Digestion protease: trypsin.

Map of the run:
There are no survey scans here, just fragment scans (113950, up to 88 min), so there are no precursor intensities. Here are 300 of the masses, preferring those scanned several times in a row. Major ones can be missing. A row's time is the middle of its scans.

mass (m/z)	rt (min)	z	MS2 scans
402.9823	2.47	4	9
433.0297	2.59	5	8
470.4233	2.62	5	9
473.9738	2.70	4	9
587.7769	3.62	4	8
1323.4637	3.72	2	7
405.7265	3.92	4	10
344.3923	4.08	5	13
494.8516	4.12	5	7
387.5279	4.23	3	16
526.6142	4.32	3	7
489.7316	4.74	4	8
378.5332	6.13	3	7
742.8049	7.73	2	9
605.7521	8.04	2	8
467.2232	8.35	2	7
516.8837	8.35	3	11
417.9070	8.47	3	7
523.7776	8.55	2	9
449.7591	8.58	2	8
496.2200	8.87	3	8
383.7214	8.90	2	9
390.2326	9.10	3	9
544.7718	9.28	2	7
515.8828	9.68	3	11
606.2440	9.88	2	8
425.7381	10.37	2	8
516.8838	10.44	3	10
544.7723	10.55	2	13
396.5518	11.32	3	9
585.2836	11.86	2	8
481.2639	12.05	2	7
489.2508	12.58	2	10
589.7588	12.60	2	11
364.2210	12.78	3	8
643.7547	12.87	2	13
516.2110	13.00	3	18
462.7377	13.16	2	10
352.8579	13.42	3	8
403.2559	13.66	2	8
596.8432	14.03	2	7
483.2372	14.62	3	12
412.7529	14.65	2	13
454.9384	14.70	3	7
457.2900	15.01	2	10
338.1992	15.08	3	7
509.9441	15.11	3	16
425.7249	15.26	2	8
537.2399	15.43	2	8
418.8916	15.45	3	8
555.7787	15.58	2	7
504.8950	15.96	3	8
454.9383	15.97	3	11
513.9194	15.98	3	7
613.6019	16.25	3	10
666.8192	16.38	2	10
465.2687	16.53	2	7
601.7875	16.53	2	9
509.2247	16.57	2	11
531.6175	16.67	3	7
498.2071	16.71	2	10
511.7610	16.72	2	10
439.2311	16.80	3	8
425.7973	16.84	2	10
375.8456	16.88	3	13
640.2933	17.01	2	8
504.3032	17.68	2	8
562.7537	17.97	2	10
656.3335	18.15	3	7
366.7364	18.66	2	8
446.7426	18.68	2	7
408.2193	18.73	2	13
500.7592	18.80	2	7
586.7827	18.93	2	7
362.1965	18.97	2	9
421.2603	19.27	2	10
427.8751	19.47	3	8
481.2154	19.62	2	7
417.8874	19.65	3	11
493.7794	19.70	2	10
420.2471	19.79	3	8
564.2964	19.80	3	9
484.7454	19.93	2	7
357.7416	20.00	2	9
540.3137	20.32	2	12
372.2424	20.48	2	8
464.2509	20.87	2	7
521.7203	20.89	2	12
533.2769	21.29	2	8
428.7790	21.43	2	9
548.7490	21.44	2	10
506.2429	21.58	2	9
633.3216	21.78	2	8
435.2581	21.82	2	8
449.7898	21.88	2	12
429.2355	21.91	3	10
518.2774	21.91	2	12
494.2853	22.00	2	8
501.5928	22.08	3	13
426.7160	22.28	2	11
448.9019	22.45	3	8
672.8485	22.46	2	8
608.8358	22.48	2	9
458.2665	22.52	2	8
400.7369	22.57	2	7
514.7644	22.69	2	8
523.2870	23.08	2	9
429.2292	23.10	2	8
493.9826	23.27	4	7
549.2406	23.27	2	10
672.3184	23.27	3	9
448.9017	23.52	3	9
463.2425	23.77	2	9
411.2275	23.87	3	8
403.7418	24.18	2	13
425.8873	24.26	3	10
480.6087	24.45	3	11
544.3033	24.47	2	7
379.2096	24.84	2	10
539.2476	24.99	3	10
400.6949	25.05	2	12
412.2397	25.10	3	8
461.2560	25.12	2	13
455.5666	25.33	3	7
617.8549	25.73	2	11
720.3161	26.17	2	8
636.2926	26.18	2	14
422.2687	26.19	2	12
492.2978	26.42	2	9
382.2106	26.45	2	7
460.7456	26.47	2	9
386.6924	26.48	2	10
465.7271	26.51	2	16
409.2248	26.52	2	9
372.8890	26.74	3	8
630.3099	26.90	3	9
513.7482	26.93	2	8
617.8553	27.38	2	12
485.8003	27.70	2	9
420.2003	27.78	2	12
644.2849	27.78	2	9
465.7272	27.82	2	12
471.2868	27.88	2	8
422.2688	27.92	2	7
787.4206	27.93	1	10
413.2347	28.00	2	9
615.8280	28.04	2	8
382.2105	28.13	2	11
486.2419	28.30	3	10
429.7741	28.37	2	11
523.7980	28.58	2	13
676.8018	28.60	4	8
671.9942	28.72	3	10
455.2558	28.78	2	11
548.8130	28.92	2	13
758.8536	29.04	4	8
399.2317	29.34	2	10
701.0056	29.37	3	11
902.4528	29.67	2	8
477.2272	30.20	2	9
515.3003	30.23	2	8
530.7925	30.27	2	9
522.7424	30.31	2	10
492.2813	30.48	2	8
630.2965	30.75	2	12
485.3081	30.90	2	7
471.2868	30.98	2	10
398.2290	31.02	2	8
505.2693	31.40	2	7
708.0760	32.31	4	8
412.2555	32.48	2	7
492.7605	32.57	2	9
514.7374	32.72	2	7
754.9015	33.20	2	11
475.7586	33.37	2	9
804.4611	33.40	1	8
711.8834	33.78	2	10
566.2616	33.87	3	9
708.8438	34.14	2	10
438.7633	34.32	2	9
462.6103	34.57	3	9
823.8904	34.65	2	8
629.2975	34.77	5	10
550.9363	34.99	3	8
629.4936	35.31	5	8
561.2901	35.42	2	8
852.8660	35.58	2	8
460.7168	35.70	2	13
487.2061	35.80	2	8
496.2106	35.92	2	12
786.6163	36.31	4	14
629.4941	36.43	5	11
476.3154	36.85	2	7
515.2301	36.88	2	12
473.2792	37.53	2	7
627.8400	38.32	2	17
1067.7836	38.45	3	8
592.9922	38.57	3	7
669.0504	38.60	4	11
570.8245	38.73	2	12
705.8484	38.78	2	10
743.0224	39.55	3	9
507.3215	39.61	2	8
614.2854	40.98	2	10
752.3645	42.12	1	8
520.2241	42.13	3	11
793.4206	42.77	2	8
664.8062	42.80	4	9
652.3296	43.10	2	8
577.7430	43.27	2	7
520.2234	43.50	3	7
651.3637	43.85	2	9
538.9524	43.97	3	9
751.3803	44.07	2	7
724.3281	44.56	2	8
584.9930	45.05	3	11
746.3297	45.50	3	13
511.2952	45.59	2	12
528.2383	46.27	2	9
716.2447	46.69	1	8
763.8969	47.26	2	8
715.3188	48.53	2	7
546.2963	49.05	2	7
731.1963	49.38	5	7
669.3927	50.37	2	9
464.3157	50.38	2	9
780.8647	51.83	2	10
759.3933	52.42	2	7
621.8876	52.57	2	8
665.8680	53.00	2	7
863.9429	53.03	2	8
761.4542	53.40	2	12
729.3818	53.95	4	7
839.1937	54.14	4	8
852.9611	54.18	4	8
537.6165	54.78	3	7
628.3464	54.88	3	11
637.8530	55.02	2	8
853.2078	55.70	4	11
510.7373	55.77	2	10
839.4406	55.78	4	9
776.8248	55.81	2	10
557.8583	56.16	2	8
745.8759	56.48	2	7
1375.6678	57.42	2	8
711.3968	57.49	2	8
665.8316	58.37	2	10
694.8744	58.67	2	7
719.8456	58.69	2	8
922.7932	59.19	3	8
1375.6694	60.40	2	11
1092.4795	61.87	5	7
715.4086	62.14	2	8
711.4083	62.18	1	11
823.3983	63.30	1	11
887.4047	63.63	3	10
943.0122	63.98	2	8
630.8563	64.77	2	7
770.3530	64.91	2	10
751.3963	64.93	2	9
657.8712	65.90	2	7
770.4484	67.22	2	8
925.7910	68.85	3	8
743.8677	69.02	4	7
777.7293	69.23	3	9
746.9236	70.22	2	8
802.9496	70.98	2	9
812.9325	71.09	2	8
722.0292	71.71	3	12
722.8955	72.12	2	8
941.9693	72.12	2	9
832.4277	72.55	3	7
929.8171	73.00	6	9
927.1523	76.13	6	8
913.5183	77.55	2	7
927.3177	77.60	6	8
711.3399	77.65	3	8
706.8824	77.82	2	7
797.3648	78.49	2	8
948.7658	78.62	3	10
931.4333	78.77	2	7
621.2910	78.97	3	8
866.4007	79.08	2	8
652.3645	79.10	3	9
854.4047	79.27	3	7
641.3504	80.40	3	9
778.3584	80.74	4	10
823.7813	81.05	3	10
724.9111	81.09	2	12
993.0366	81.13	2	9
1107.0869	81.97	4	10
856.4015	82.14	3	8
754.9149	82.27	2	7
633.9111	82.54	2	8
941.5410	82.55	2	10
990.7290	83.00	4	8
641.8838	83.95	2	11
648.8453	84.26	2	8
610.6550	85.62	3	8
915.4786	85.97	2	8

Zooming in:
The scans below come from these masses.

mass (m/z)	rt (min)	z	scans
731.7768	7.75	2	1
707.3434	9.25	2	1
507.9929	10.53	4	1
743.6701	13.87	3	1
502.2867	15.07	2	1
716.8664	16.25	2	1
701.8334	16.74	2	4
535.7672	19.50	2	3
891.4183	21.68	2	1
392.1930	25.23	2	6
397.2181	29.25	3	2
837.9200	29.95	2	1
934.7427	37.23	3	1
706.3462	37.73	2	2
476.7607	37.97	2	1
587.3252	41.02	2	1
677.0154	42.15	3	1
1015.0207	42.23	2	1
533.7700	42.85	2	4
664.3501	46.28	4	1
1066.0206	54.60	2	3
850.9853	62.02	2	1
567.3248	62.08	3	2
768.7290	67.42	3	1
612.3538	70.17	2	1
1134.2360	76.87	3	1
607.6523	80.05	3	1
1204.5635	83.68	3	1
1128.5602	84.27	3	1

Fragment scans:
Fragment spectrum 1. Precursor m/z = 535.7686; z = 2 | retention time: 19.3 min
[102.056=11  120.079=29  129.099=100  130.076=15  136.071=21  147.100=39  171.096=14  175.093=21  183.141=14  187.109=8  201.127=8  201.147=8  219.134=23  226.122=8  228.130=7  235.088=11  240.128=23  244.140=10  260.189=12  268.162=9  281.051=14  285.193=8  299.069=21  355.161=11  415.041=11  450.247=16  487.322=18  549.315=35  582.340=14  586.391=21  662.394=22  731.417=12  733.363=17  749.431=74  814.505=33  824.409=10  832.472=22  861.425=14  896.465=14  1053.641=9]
What each peak is: 450.247 [y3], 549.315 [y4], 662.394 [y5], 749.431 [y6], 896.465 [y7], 731.417 [y6-H2O], 832.472 [y7-CH4SO], 120.079 [imm. F]
Plausible peptides:
  SSM[Oxidation]SLVRQF, probability 99%

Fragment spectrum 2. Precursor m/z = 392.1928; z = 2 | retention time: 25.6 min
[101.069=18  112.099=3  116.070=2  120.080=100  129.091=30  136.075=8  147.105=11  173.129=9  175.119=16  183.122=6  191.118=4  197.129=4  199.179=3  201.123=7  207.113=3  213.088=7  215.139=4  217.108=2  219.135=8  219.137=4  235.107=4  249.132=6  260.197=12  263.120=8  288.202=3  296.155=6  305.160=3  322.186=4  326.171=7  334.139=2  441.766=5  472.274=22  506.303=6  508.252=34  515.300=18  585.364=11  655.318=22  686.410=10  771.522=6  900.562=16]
What each peak is: 175.119 [y1], 322.186 [y2], 508.252 [y4], 655.318 [y5], 305.160 [y2-NH3], 101.069 [a2], 334.139 [int(AFD)], 120.080 [imm. F]
Plausible peptides:
  GAFDAFR, probability 65%

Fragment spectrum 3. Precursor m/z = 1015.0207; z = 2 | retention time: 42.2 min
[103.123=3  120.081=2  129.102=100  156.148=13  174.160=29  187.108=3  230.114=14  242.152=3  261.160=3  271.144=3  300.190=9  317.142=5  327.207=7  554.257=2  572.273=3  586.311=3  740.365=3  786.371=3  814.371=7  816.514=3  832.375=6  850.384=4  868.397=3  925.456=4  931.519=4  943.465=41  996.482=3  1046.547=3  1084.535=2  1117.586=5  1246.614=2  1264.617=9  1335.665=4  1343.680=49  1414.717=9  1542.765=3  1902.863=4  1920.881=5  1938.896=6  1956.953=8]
What each peak is: 931.519 [y9], 1046.547 [y10], 1117.586 [y11], 1343.680 [y13], 1414.717 [y14], 1542.765 [y16]
Plausible peptides:
  LLDGSGAAPEADDATATAILR isolated at M+1, probability 90%

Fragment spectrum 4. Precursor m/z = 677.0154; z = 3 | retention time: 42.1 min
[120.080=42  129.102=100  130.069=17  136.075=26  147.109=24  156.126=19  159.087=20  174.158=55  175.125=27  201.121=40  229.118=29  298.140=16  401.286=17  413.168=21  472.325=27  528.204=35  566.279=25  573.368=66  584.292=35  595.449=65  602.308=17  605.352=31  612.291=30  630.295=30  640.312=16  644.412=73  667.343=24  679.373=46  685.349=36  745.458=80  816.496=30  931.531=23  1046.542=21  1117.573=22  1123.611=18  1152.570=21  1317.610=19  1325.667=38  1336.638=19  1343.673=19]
What each peak is: 401.286 [y3], 472.325 [y4], 573.368 [y5], 644.412 [y6], 745.458 [y7], 816.496 [y8], 931.531 [y9], 1046.542 [y10], 1117.573 [y11], 1343.673 [y13], 685.349 [b8], 1325.667 [y13-H2O], 667.343 [b8-H2O], 298.140 [int(APE)], 413.168 [int(PEAD)]
Plausible peptides:
  LLDGSGAAPEADDATATAILR isolated at M+1, probability 99%

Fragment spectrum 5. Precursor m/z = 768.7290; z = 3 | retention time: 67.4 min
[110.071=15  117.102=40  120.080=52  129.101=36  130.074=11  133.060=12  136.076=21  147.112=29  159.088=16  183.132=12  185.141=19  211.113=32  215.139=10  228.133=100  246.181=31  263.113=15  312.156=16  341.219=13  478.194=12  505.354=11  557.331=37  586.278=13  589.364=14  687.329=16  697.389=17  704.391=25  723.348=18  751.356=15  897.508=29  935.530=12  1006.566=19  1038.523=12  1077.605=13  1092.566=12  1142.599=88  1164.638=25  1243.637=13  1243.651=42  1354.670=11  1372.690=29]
What each peak is: 147.112 [y1], 246.181 [y2], 557.331 [y5], 704.391 [y6], 1142.599 [y10], 1243.651 [y11], 1372.690 [y12], 1038.523 [y19(2+)], 228.133 [b2], 341.219 [b3], 129.101 [y1-H2O], 1354.670 [y12-H2O], 312.156 [int(PVD)], 586.278 [int(PFGHF)], 110.071 [imm. H], 120.080 [imm. F]
Plausible peptides:
  VQLSGFDALETPFGHFPVDVK isolated at M+1, probability 90%

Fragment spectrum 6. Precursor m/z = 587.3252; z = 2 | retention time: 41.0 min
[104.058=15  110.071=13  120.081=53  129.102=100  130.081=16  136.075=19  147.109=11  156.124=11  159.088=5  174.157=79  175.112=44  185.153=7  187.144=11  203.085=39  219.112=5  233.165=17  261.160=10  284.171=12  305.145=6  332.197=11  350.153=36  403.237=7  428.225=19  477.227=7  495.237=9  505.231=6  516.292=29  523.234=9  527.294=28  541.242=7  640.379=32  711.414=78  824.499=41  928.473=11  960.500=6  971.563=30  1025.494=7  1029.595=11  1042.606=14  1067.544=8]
What each peak is: 284.171 [y2], 428.225 [y4], 527.294 [y5], 640.379 [y6], 711.414 [y7], 824.499 [y8], 971.563 [y9], 1042.606 [y10], 203.085 [b2], 350.153 [b3], 129.102 [y1-H2O], 219.112 [int(AF)], 233.165 [int(FL-CO)], 261.160 [int(FL)], 332.197 [int(AFL)], 403.237 [int(AFLA)], 110.071 [imm. H], 120.081 [imm. F]
Plausible peptides:
  MAFLAIVGSHK, probability 99%

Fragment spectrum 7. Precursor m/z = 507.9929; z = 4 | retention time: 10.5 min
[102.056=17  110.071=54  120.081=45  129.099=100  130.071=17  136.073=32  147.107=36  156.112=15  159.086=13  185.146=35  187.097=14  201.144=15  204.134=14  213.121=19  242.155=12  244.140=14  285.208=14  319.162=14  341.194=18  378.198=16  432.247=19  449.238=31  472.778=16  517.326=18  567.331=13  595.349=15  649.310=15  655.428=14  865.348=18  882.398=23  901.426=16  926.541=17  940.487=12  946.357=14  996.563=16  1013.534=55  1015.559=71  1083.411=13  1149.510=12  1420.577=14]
What each peak is: 378.198 [y4], 449.238 [y5], 882.398 [b7], 1149.510 [b10-H2O], 102.056 [imm. E], 110.071 [imm. H], 120.081 [imm. F], 136.073 [imm. Y]
Plausible peptides:
  YFHAPHEPTSPDSLAGSSK isolated at M+1, probability 60%

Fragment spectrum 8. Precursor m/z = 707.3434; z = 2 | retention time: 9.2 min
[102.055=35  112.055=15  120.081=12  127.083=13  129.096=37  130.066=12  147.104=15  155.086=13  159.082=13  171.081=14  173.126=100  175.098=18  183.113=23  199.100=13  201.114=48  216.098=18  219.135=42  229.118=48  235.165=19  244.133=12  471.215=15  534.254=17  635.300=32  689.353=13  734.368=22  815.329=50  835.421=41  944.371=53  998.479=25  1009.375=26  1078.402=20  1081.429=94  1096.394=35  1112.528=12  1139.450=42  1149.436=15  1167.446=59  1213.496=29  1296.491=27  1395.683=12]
What each peak is: 534.254 [y5], 635.300 [y6], 734.368 [y7], 835.421 [y8], 998.479 [y9], 1112.528 [y10], 183.113 [b2-H2O], 173.126 [a2], 102.055 [imm. E]
Plausible peptides:
  SITNYTVTSENGK, probability 99%

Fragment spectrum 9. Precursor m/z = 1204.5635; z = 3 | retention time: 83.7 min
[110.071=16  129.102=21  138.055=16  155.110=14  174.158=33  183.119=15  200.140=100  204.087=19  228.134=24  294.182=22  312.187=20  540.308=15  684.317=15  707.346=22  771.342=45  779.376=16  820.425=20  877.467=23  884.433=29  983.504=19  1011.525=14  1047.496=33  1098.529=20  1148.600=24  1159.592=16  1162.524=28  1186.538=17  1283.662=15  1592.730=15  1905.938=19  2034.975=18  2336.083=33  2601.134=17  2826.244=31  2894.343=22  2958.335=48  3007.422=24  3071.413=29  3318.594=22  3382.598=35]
What each peak is: 684.317 [y5], 771.342 [y6], 884.433 [y7], 1047.496 [y8], 1162.524 [y9], 1592.730 [y26(2+)], 228.134 [b2], 707.346 [y6-CH4SO], 983.504 [y8-CH4SO], 1098.529 [y9-CH4SO], 2826.244 [y23-NH3], 200.140 [a2], 540.308 [int(PTLID)], 110.071 [imm. H]
Plausible peptides:
  NLPTLIDQLTEHPELSTDDEWDYISSM[Oxidation]FQR isolated at M+2, probability 85%

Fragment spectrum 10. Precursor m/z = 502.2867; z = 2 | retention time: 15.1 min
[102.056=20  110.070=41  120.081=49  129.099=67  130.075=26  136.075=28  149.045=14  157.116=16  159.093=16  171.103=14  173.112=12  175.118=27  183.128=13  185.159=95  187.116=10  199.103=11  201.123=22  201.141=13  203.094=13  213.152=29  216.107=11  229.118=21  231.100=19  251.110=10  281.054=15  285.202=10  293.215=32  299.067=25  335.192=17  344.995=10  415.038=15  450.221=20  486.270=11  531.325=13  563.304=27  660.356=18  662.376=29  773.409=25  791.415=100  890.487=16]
What each peak is: 335.192 [y3], 450.221 [y4], 563.304 [y5], 662.376 [y6], 791.415 [y7], 890.487 [y8], 773.409 [y7-H2O], 102.056 [imm. E]
Plausible peptides:
  LVEVIDSTK, probability 99%

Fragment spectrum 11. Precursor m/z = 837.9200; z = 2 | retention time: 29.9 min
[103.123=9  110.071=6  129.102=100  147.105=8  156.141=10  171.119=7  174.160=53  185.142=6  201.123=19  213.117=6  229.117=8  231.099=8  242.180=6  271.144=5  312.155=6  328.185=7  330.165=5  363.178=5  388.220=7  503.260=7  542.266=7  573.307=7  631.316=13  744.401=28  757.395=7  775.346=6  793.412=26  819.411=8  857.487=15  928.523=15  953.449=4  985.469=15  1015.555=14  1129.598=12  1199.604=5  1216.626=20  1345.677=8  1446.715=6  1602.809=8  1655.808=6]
What each peak is: 503.260 [y4], 631.316 [y5], 744.401 [y6], 857.487 [y7], 928.523 [y8], 1015.555 [y9], 1129.598 [y10], 1216.626 [y11], 1345.677 [y12], 1446.715 [y13], 229.117 [b2], 330.165 [b3], 1199.604 [y11-NH3], 312.155 [b3-H2O], 201.123 [a2]
Plausible peptides:
  DITESNSAIIQDVNR, probability 99%

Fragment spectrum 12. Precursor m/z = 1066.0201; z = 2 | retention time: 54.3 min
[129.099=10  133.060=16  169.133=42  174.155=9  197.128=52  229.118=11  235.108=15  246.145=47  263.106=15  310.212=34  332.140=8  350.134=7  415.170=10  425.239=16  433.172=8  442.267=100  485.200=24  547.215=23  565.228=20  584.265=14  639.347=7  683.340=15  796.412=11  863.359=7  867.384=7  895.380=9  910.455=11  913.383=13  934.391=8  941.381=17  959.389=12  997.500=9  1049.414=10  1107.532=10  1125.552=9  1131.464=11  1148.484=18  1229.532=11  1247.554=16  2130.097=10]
What each peak is: 133.060 [y1], 246.145 [y2], 442.267 [y4], 263.106 [b2], 350.134 [b3], 565.228 [b5], 863.359 [b8], 934.391 [b9], 1049.414 [b10], 1148.484 [b11], 1247.554 [b12], 229.118 [y2-NH3], 425.239 [y4-NH3], 639.347 [y6-H2O], 433.172 [b4-H2O], 547.215 [b5-H2O], 1131.464 [b11-NH3], 1229.532 [b12-H2O], 235.108 [a2], 169.133 [int(PV-CO)], 197.128 [int(PV)], 310.212 [int(PVL)], 485.200 [int(PNSAD)], 584.265 [int(PNSADV)]
Plausible peptides:
  DFSTNPNSADVVLNSQPVLN, probability 99%

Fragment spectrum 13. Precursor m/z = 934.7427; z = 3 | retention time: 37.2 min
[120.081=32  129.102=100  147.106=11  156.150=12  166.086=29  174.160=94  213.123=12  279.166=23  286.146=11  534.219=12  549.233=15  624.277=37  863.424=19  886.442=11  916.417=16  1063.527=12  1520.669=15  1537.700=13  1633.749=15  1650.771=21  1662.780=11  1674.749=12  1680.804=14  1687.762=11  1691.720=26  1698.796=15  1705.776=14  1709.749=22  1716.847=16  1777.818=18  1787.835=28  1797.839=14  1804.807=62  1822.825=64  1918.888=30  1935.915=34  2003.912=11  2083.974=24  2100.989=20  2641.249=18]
What each peak is: -
Plausible peptides: none found

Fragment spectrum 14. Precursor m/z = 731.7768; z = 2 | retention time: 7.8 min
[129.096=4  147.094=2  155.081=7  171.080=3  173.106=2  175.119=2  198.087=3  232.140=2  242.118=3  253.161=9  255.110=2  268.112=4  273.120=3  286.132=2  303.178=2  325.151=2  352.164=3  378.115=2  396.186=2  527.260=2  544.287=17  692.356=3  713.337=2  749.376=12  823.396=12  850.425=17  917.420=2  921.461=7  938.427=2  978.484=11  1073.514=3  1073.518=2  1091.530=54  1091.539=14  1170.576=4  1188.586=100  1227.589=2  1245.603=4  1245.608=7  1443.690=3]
What each peak is: 175.119 [y1], 823.396 [y7], 938.427 [y8]
Plausible peptides:
  M[Oxidation]DDM[Oxidation]DPSTFESR, probability 90%

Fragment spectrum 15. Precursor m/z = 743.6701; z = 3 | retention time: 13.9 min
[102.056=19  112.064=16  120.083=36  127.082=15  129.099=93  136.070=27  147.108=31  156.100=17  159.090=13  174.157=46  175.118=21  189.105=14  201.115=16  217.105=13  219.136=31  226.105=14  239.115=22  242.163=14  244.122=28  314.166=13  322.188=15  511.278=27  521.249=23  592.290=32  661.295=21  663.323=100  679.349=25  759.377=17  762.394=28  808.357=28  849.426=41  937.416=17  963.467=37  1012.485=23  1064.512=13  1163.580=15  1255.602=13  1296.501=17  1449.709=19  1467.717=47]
What each peak is: 175.118 [y1], 521.249 [y4], 592.290 [y5], 663.323 [y6], 762.394 [y7], 849.426 [y8], 963.467 [y9], 1064.512 [y10], 239.115 [b2], 661.295 [b6], 808.357 [b7], 937.416 [b8], 102.056 [imm. E], 120.083 [imm. F]
Plausible peptides:
  THSTYAFENNTNSVAASQMR, probability 99%

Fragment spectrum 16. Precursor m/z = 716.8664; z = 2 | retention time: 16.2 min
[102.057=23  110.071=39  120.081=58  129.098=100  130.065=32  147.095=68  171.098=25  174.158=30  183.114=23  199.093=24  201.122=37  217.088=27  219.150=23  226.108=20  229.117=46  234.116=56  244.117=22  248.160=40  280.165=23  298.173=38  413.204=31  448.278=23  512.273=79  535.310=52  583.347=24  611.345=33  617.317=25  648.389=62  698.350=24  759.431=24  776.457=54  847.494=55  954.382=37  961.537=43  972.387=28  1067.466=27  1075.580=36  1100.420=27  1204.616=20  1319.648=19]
What each peak is: 248.160 [y2], 448.278 [y4], 535.310 [y5], 648.389 [y6], 776.457 [y7], 847.494 [y8], 961.537 [y9], 1075.580 [y10], 1204.616 [y11], 1319.648 [y12], 229.117 [b2], 759.431 [y7-NH3], 201.122 [a2], 102.057 [imm. E]
Plausible peptides:
  LDENNAQLSSITK, probability 99%

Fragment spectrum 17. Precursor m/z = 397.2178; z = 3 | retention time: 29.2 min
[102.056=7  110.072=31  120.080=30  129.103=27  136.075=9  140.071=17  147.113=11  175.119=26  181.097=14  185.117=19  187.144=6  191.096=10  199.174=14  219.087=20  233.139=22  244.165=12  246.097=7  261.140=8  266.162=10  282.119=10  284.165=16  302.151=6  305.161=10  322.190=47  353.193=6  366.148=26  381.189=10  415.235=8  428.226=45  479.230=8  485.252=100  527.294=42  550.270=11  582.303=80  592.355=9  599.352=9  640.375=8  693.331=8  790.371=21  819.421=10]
Compared with scan 6, the neutral mass is about 16.00 Da heavier. Recurring here: scan 6's y4, y5 and y6. Moved by the same mass: that scan's b3 to 366.148.
What each peak is: 147.113 [y1], 428.226 [y4], 527.294 [y5], 640.375 [y6], 366.148 [b3], 479.230 [b4], 550.270 [b5], 129.103 [y1-H2O], 266.162 [y2-H2O], 353.193 [y3-H2O], 302.151 [b3-CH4SO], 415.235 [b4-CH4SO], 599.352 [b6-CH4SO], 282.119 [int(GSH)], 381.189 [int(VGSH)], 110.072 [imm. H], 120.080 [imm. F]
Plausible peptides:
  M[Oxidation]AFLAIVGSHK, probability 50%
  MAYLAIVGSHK, probability 50%

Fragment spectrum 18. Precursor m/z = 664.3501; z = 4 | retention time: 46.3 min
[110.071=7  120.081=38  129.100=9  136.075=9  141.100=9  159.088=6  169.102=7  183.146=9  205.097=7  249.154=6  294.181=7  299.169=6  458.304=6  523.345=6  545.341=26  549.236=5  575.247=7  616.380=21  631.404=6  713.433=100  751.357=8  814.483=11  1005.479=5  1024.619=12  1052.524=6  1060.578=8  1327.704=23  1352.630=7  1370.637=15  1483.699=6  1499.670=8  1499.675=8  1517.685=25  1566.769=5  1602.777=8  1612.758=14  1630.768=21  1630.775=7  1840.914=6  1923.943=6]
What each peak is: 458.304 [y4], 545.341 [y5], 616.380 [y6], 713.433 [y7], 814.483 [y8], 1024.619 [y10], 205.097 [b2], 1370.637 [b12], 1517.685 [b13], 1630.768 [b14], 1840.914 [b16], 1352.630 [b12-H2O], 1499.675 [b13-H2O], 1566.769 [b14-CH4SO], 1612.758 [b14-H2O], 1923.943 [b17-H2O], 1602.777 [a14], 110.071 [imm. H], 120.081 [imm. F], 136.075 [imm. Y]
Plausible peptides:
  FGTNTEYIHGIHM[Oxidation]LPLTPASGLIR, probability 85%

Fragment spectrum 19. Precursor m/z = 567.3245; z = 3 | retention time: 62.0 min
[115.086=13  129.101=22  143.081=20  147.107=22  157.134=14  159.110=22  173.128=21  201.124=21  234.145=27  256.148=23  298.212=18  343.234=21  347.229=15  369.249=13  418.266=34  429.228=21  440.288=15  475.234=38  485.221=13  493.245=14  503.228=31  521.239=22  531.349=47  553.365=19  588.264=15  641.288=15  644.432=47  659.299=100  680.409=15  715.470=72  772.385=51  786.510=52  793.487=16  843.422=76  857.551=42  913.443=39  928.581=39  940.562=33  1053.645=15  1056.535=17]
What each peak is: 234.145 [y2], 347.229 [y3], 418.266 [y4], 531.349 [y5], 644.432 [y6], 715.470 [y7], 786.510 [y8], 857.551 [y9], 928.581 [y10], 588.264 [b5], 659.299 [b6], 772.385 [b7], 843.422 [b8], 493.245 [b10(2+)], 1056.535 [b11], 129.101 [y1-H2O], 201.124 [y4-NH3(2+)], 641.288 [b6-H2O], 115.086 [int(AA-CO)], 143.081 [int(AA)], 298.212 [int(ALL)], 369.249 [int(AALL)]
Plausible peptides:
  DKDTQALAAAALLALSK, probability 99%

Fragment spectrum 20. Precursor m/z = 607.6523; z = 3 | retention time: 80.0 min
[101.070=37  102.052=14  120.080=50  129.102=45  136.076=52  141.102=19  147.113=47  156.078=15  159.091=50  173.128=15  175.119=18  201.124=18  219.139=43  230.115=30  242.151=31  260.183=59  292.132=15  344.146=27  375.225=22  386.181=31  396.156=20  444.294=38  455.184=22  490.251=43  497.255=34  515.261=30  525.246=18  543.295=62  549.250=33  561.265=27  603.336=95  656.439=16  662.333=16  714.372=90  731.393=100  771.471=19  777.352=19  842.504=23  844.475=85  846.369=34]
What each peak is: 147.113 [y1], 375.225 [y3], 490.251 [y4], 603.336 [y5], 731.393 [y6], 844.475 [y7], 386.181 [b3], 549.250 [b4], 662.333 [b5], 777.352 [b6], 129.102 [y1-H2O], 714.372 [y6-NH3], 846.369 [b7-H2O], 173.128 [int(SL-CO)], 201.124 [int(SL)], 242.151 [int(LQ)], 344.146 [int(LDD)], 101.070 [imm. Q], 136.076 [imm. Y], 159.091 [imm. W]
Plausible peptides:
  WAQYLDSLLQLDDLK, probability 99%

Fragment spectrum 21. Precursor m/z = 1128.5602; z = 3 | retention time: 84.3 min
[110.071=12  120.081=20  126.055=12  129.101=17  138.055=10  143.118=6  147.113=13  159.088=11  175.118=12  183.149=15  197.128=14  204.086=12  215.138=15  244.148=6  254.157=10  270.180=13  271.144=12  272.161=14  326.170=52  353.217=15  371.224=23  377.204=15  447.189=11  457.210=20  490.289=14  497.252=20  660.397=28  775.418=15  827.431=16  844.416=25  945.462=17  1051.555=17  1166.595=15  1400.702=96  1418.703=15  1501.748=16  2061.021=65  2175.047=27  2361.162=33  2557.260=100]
What each peak is: 147.113 [y1], 377.204 [y3], 490.289 [y4], 660.397 [y6], 775.418 [y7], 1051.555 [y9], 1166.595 [y10], 1400.702 [y12], 1501.748 [y13], 2061.021 [y18], 2175.047 [y19], 2361.162 [y20], 2557.260 [y22], 270.180 [b3], 371.224 [b4], 827.431 [b8], 353.217 [b4-H2O], 129.101 [a2], 197.128 [int(PV)], 215.138 [int(IT)], 272.161 [int(GIT)], 326.170 [int(PLD)], 447.189 [int(PSFD)], 457.210 [int(PLDM)], 497.252 [int(PVWN)], 110.071 [imm. H], 120.081 [imm. F]
Plausible peptides:
  VGITPLDMPVWNPSFDITPHDYIDGIITEK, probability 90%

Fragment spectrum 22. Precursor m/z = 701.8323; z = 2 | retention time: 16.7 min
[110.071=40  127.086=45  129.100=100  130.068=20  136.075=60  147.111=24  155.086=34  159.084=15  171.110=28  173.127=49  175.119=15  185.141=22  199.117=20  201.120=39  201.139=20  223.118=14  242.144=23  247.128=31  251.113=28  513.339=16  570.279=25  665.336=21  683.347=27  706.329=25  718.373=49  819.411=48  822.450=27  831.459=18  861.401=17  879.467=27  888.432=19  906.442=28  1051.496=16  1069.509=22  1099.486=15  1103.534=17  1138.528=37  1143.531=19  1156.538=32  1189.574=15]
What each peak is: 247.128 [y2], 706.329 [b7], 819.411 [b8], 906.442 [b9], 1069.509 [b10], 1156.538 [b11], 1143.531 [y10-H2O], 888.432 [b9-H2O], 1051.496 [b10-H2O], 1138.528 [b11-H2O], 127.086 [a2], 110.071 [imm. H], 136.075 [imm. Y]
Plausible peptides:
  GPSQAQHISYSLD, probability 85%

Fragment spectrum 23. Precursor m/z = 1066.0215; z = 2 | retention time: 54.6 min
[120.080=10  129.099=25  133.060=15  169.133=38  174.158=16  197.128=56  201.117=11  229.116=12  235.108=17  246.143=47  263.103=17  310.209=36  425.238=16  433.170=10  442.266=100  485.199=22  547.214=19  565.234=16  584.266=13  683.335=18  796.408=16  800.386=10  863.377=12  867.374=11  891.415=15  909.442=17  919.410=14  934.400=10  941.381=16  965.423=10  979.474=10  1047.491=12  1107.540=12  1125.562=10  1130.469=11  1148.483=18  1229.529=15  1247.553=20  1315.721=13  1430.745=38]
Same precursor as scan 12 and at about the same time. Recurring here: scan 12's b2, b9, b11, b12, y1, y2 and y4.
What each peak is: 133.060 [y1], 246.143 [y2], 442.266 [y4], 263.103 [b2], 934.400 [b9], 1148.483 [b11], 1247.553 [b12], 229.116 [y2-NH3], 425.238 [y4-NH3], 433.170 [b4-H2O], 547.214 [b5-H2O], 1130.469 [b11-H2O], 1229.529 [b12-H2O], 235.108 [a2], 169.133 [int(PV-CO)], 197.128 [int(PV)], 485.199 [int(PNSAD)], 584.266 [int(PNSADV)], 120.080 [imm. F]
Plausible peptides:
  DFSTNPNSADVVLNSQPVLN, probability 90%

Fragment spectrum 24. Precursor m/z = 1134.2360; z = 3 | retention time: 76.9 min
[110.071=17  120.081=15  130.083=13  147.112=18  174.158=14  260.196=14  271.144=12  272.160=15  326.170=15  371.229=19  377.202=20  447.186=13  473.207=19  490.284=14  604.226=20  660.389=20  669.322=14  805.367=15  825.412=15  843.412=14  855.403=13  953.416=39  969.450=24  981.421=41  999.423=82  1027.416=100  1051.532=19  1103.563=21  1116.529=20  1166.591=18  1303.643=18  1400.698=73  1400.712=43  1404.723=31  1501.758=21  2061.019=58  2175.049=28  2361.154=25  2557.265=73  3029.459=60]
What each peak is: 147.112 [y1], 377.202 [y3], 490.284 [y4], 660.389 [y6], 1166.591 [y10], 1303.643 [y11], 1400.712 [y12], 1501.758 [y13], 2061.019 [y18], 2175.049 [y19], 2361.154 [y20], 2557.265 [y22], 3029.459 [y26], 371.229 [b4], 843.412 [b8], 825.412 [b8-H2O], 272.160 [int(GIT)], 326.170 [int(PLD)], 447.186 [int(PSFD)], 473.207 [int(PLDM[Oxidation])], 669.322 [int(PLDM[Oxidation]PV)], 110.071 [imm. H], 120.081 [imm. F]
Plausible peptides:
  VGITPLDM[Oxidation]PVWNPSFDITPHDYIDGIITEK isolated at M+1, probability 65%
  VGITP[Oxidation]LDMPVWNPSFDITPHDYIDGIITEK isolated at M+1, probability 25%

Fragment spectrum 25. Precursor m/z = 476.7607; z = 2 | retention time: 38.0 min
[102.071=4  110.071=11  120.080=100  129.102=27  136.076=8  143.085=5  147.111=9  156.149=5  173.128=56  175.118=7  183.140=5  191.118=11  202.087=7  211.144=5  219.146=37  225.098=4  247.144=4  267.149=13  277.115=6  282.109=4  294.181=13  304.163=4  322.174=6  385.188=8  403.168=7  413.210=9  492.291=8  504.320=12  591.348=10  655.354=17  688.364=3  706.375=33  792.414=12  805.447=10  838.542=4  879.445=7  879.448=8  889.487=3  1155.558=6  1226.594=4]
What each peak is: 147.111 [y1], 294.181 [y2], 504.320 [y4], 591.348 [y5], 706.375 [y6], 805.447 [y7], 247.144 [b2], 129.102 [y1-H2O], 688.364 [y6-H2O], 219.146 [a2], 211.144 [int(PL)], 120.080 [imm. F]
Plausible peptides:
  FVDSPLFK, probability 99%

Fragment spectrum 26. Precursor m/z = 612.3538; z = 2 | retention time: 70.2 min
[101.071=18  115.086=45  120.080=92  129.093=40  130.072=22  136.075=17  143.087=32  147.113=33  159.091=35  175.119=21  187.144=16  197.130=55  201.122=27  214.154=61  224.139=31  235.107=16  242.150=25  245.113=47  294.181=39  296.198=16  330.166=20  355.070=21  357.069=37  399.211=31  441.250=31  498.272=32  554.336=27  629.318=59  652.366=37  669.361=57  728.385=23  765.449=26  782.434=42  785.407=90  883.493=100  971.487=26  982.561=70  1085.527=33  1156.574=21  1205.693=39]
What each peak is: 147.113 [y1], 294.181 [y2], 441.250 [y3], 554.336 [y4], 669.361 [y5], 883.493 [y7], 982.561 [y8], 242.150 [b2], 224.139 [b2-H2O], 652.366 [b6-H2O], 765.449 [b7-H2O], 101.071 [a1], 214.154 [a2], 201.122 [int(VT)], 330.166 [int(TID)], 120.080 [imm. F]
Plausible peptides:
  QLVTIDLFFK, probability 99%
Apparently also in the isolation window: AANDSFAANWGVMVSHR (3+), giving 175.119 [y1], 399.211 [y3], 629.318 [y5], 728.385 [y6], 785.407 [y7], 971.487 [y8], 1085.527 [y9], 1156.574 [y10]

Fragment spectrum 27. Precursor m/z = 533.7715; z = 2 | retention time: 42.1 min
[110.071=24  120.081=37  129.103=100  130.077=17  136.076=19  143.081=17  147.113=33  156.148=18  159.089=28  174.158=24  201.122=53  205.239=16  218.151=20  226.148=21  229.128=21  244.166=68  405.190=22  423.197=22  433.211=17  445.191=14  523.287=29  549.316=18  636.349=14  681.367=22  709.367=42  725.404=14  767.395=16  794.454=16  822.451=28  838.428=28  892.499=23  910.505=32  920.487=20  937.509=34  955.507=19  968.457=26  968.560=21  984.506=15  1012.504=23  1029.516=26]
What each peak is: 147.113 [y1], 767.395 [y7], 838.428 [y8], 129.103 [y1-H2O], 201.122 [a2], 120.081 [imm. F]
Plausible peptides:
  DLASITGFDK, probability 50%

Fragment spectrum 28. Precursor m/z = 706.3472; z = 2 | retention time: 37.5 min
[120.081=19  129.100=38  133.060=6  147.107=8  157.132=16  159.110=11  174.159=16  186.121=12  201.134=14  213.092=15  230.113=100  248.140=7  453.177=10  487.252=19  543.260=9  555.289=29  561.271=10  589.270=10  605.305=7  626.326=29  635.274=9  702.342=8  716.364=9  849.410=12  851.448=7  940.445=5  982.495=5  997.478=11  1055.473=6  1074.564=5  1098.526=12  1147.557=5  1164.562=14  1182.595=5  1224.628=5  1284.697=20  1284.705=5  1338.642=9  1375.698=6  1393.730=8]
What each peak is: 133.060 [y1], 230.113 [y2], 1182.595 [b10], 716.364 [b6-NH3], 1164.562 [b10-H2O], 248.140 [a2], 120.081 [imm. F]
Plausible peptides:
  QFTLKDFSTNPN, probability 50%

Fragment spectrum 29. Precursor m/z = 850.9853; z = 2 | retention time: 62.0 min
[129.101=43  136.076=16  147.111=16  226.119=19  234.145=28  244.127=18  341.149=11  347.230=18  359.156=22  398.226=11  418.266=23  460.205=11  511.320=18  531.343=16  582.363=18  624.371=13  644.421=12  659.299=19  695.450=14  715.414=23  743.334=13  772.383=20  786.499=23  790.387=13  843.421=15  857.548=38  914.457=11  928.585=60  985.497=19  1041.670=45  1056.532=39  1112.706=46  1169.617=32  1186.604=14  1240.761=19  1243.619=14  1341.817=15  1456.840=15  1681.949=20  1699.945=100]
What each peak is: 147.111 [y1], 234.145 [y2], 347.230 [y3], 418.266 [y4], 857.548 [y9], 928.585 [y10], 1041.670 [y11], 1112.706 [y12], 1240.761 [y13], 1341.817 [y14], 1456.840 [y15], 244.127 [b2], 359.156 [b3], 460.205 [b4], 659.299 [b6], 772.383 [b7], 843.421 [b8], 914.457 [b9], 985.497 [b10], 1056.532 [b11], 1169.617 [b12], 226.119 [b2-H2O], 341.149 [b3-H2O]
Plausible peptides:
  DKDTQALAAAALLALSK isolated at M+1, probability 99%

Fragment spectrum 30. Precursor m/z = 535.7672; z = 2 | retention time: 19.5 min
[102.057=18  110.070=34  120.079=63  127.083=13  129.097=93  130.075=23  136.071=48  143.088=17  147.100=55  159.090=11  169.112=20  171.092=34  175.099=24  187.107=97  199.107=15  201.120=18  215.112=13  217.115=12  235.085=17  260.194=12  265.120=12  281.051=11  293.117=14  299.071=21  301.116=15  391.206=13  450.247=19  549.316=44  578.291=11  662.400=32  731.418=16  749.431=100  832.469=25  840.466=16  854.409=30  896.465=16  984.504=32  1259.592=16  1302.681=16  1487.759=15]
The same precursor as scan 1 and at about the same time. Shared peaks include that scan's y3, y4, y5, y6 and y7.
What each peak is: 450.247 [y3], 549.316 [y4], 662.400 [y5], 749.431 [y6], 896.465 [y7], 731.418 [y6-H2O], 832.469 [y7-CH4SO], 120.079 [imm. F]
Plausible peptides:
  SSM[Oxidation]SLVRQF, probability 99%

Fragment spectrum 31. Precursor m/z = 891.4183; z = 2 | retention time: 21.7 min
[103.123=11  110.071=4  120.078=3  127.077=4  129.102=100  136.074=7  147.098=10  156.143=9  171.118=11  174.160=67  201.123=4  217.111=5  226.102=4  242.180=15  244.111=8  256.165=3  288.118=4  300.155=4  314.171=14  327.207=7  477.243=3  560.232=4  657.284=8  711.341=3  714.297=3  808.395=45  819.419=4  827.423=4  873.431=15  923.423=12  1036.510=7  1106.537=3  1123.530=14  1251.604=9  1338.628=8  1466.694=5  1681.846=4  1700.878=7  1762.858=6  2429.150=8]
What each peak is: 477.243 [y4], 711.341 [y6], 808.395 [y7], 923.423 [y8], 1036.510 [y9], 1123.530 [y10], 1251.604 [y11], 1338.628 [y12], 201.123 [b2], 120.078 [imm. F]
Plausible peptides:
  SLNESQSLDPSFSQSR, probability 99%

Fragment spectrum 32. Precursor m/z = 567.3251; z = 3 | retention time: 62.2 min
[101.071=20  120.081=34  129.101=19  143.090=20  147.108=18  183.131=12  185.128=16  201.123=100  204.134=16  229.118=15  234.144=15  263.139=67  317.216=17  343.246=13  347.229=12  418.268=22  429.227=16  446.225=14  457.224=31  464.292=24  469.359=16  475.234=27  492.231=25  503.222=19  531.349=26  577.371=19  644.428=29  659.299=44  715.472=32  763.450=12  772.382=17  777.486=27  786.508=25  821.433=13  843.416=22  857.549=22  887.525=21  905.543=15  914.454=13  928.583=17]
The same precursor as scan 19 and at about the same time. The peaks in common include scan 19's y3, y4, y5, y6, y7, y8, y9 and y10.
What each peak is: 234.144 [y2], 347.229 [y3], 418.268 [y4], 531.349 [y5], 644.428 [y6], 715.472 [y7], 786.508 [y8], 857.549 [y9], 928.583 [y10], 659.299 [b6], 772.382 [b7], 843.416 [b8], 914.454 [b9], 129.101 [y1-H2O], 201.123 [y4-NH3(2+)], 185.128 [int(AL)], 101.071 [imm. Q]
Plausible peptides:
  DKDTQALAAAALLALSK, probability 99%
Apparently also in the isolation window: DIQSIIFLGK (2+), giving 204.134 [y2], 229.118 [b2], 317.216 [y3], 577.371 [y5], 777.486 [y7], 905.543 [y8]

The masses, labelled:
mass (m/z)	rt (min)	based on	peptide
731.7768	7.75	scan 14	M[Oxidation]DDM[Oxidation]DPSTFESR
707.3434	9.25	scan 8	SITNYTVTSENGK
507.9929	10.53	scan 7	YFHAPHEPTSPDSLAGSSK isolated at M+1 (uncertain)
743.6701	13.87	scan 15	THSTYAFENNTNSVAASQMR
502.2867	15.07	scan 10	LVEVIDSTK
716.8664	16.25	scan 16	LDENNAQLSSITK
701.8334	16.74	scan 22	GPSQAQHISYSLD
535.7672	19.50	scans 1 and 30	SSM[Oxidation]SLVRQF
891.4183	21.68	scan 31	SLNESQSLDPSFSQSR
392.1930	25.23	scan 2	GAFDAFR (uncertain)
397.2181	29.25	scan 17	M[Oxidation]AFLAIVGSHK (uncertain)
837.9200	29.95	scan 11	DITESNSAIIQDVNR
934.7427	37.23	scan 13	no label
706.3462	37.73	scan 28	QFTLKDFSTNPN (uncertain)
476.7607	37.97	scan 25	FVDSPLFK
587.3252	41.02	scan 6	MAFLAIVGSHK
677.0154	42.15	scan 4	LLDGSGAAPEADDATATAILR isolated at M+1
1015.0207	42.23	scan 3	LLDGSGAAPEADDATATAILR isolated at M+1
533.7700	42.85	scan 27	DLASITGFDK (uncertain)
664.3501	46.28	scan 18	FGTNTEYIHGIHM[Oxidation]LPLTPASGLIR
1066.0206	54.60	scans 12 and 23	DFSTNPNSADVVLNSQPVLN
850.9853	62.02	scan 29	DKDTQALAAAALLALSK isolated at M+1
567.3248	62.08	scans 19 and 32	DKDTQALAAAALLALSK
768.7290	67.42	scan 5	VQLSGFDALETPFGHFPVDVK isolated at M+1
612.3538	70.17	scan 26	QLVTIDLFFK
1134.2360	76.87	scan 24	VGITPLDM[Oxidation]PVWNPSFDITPHDYIDGIITEK isolated at M+1 (site uncertain)
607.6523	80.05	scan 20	WAQYLDSLLQLDDLK
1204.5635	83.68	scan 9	NLPTLIDQLTEHPELSTDDEWDYISSM[Oxidation]FQR isolated at M+2
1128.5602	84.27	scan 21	VGITPLDMPVWNPSFDITPHDYIDGIITEK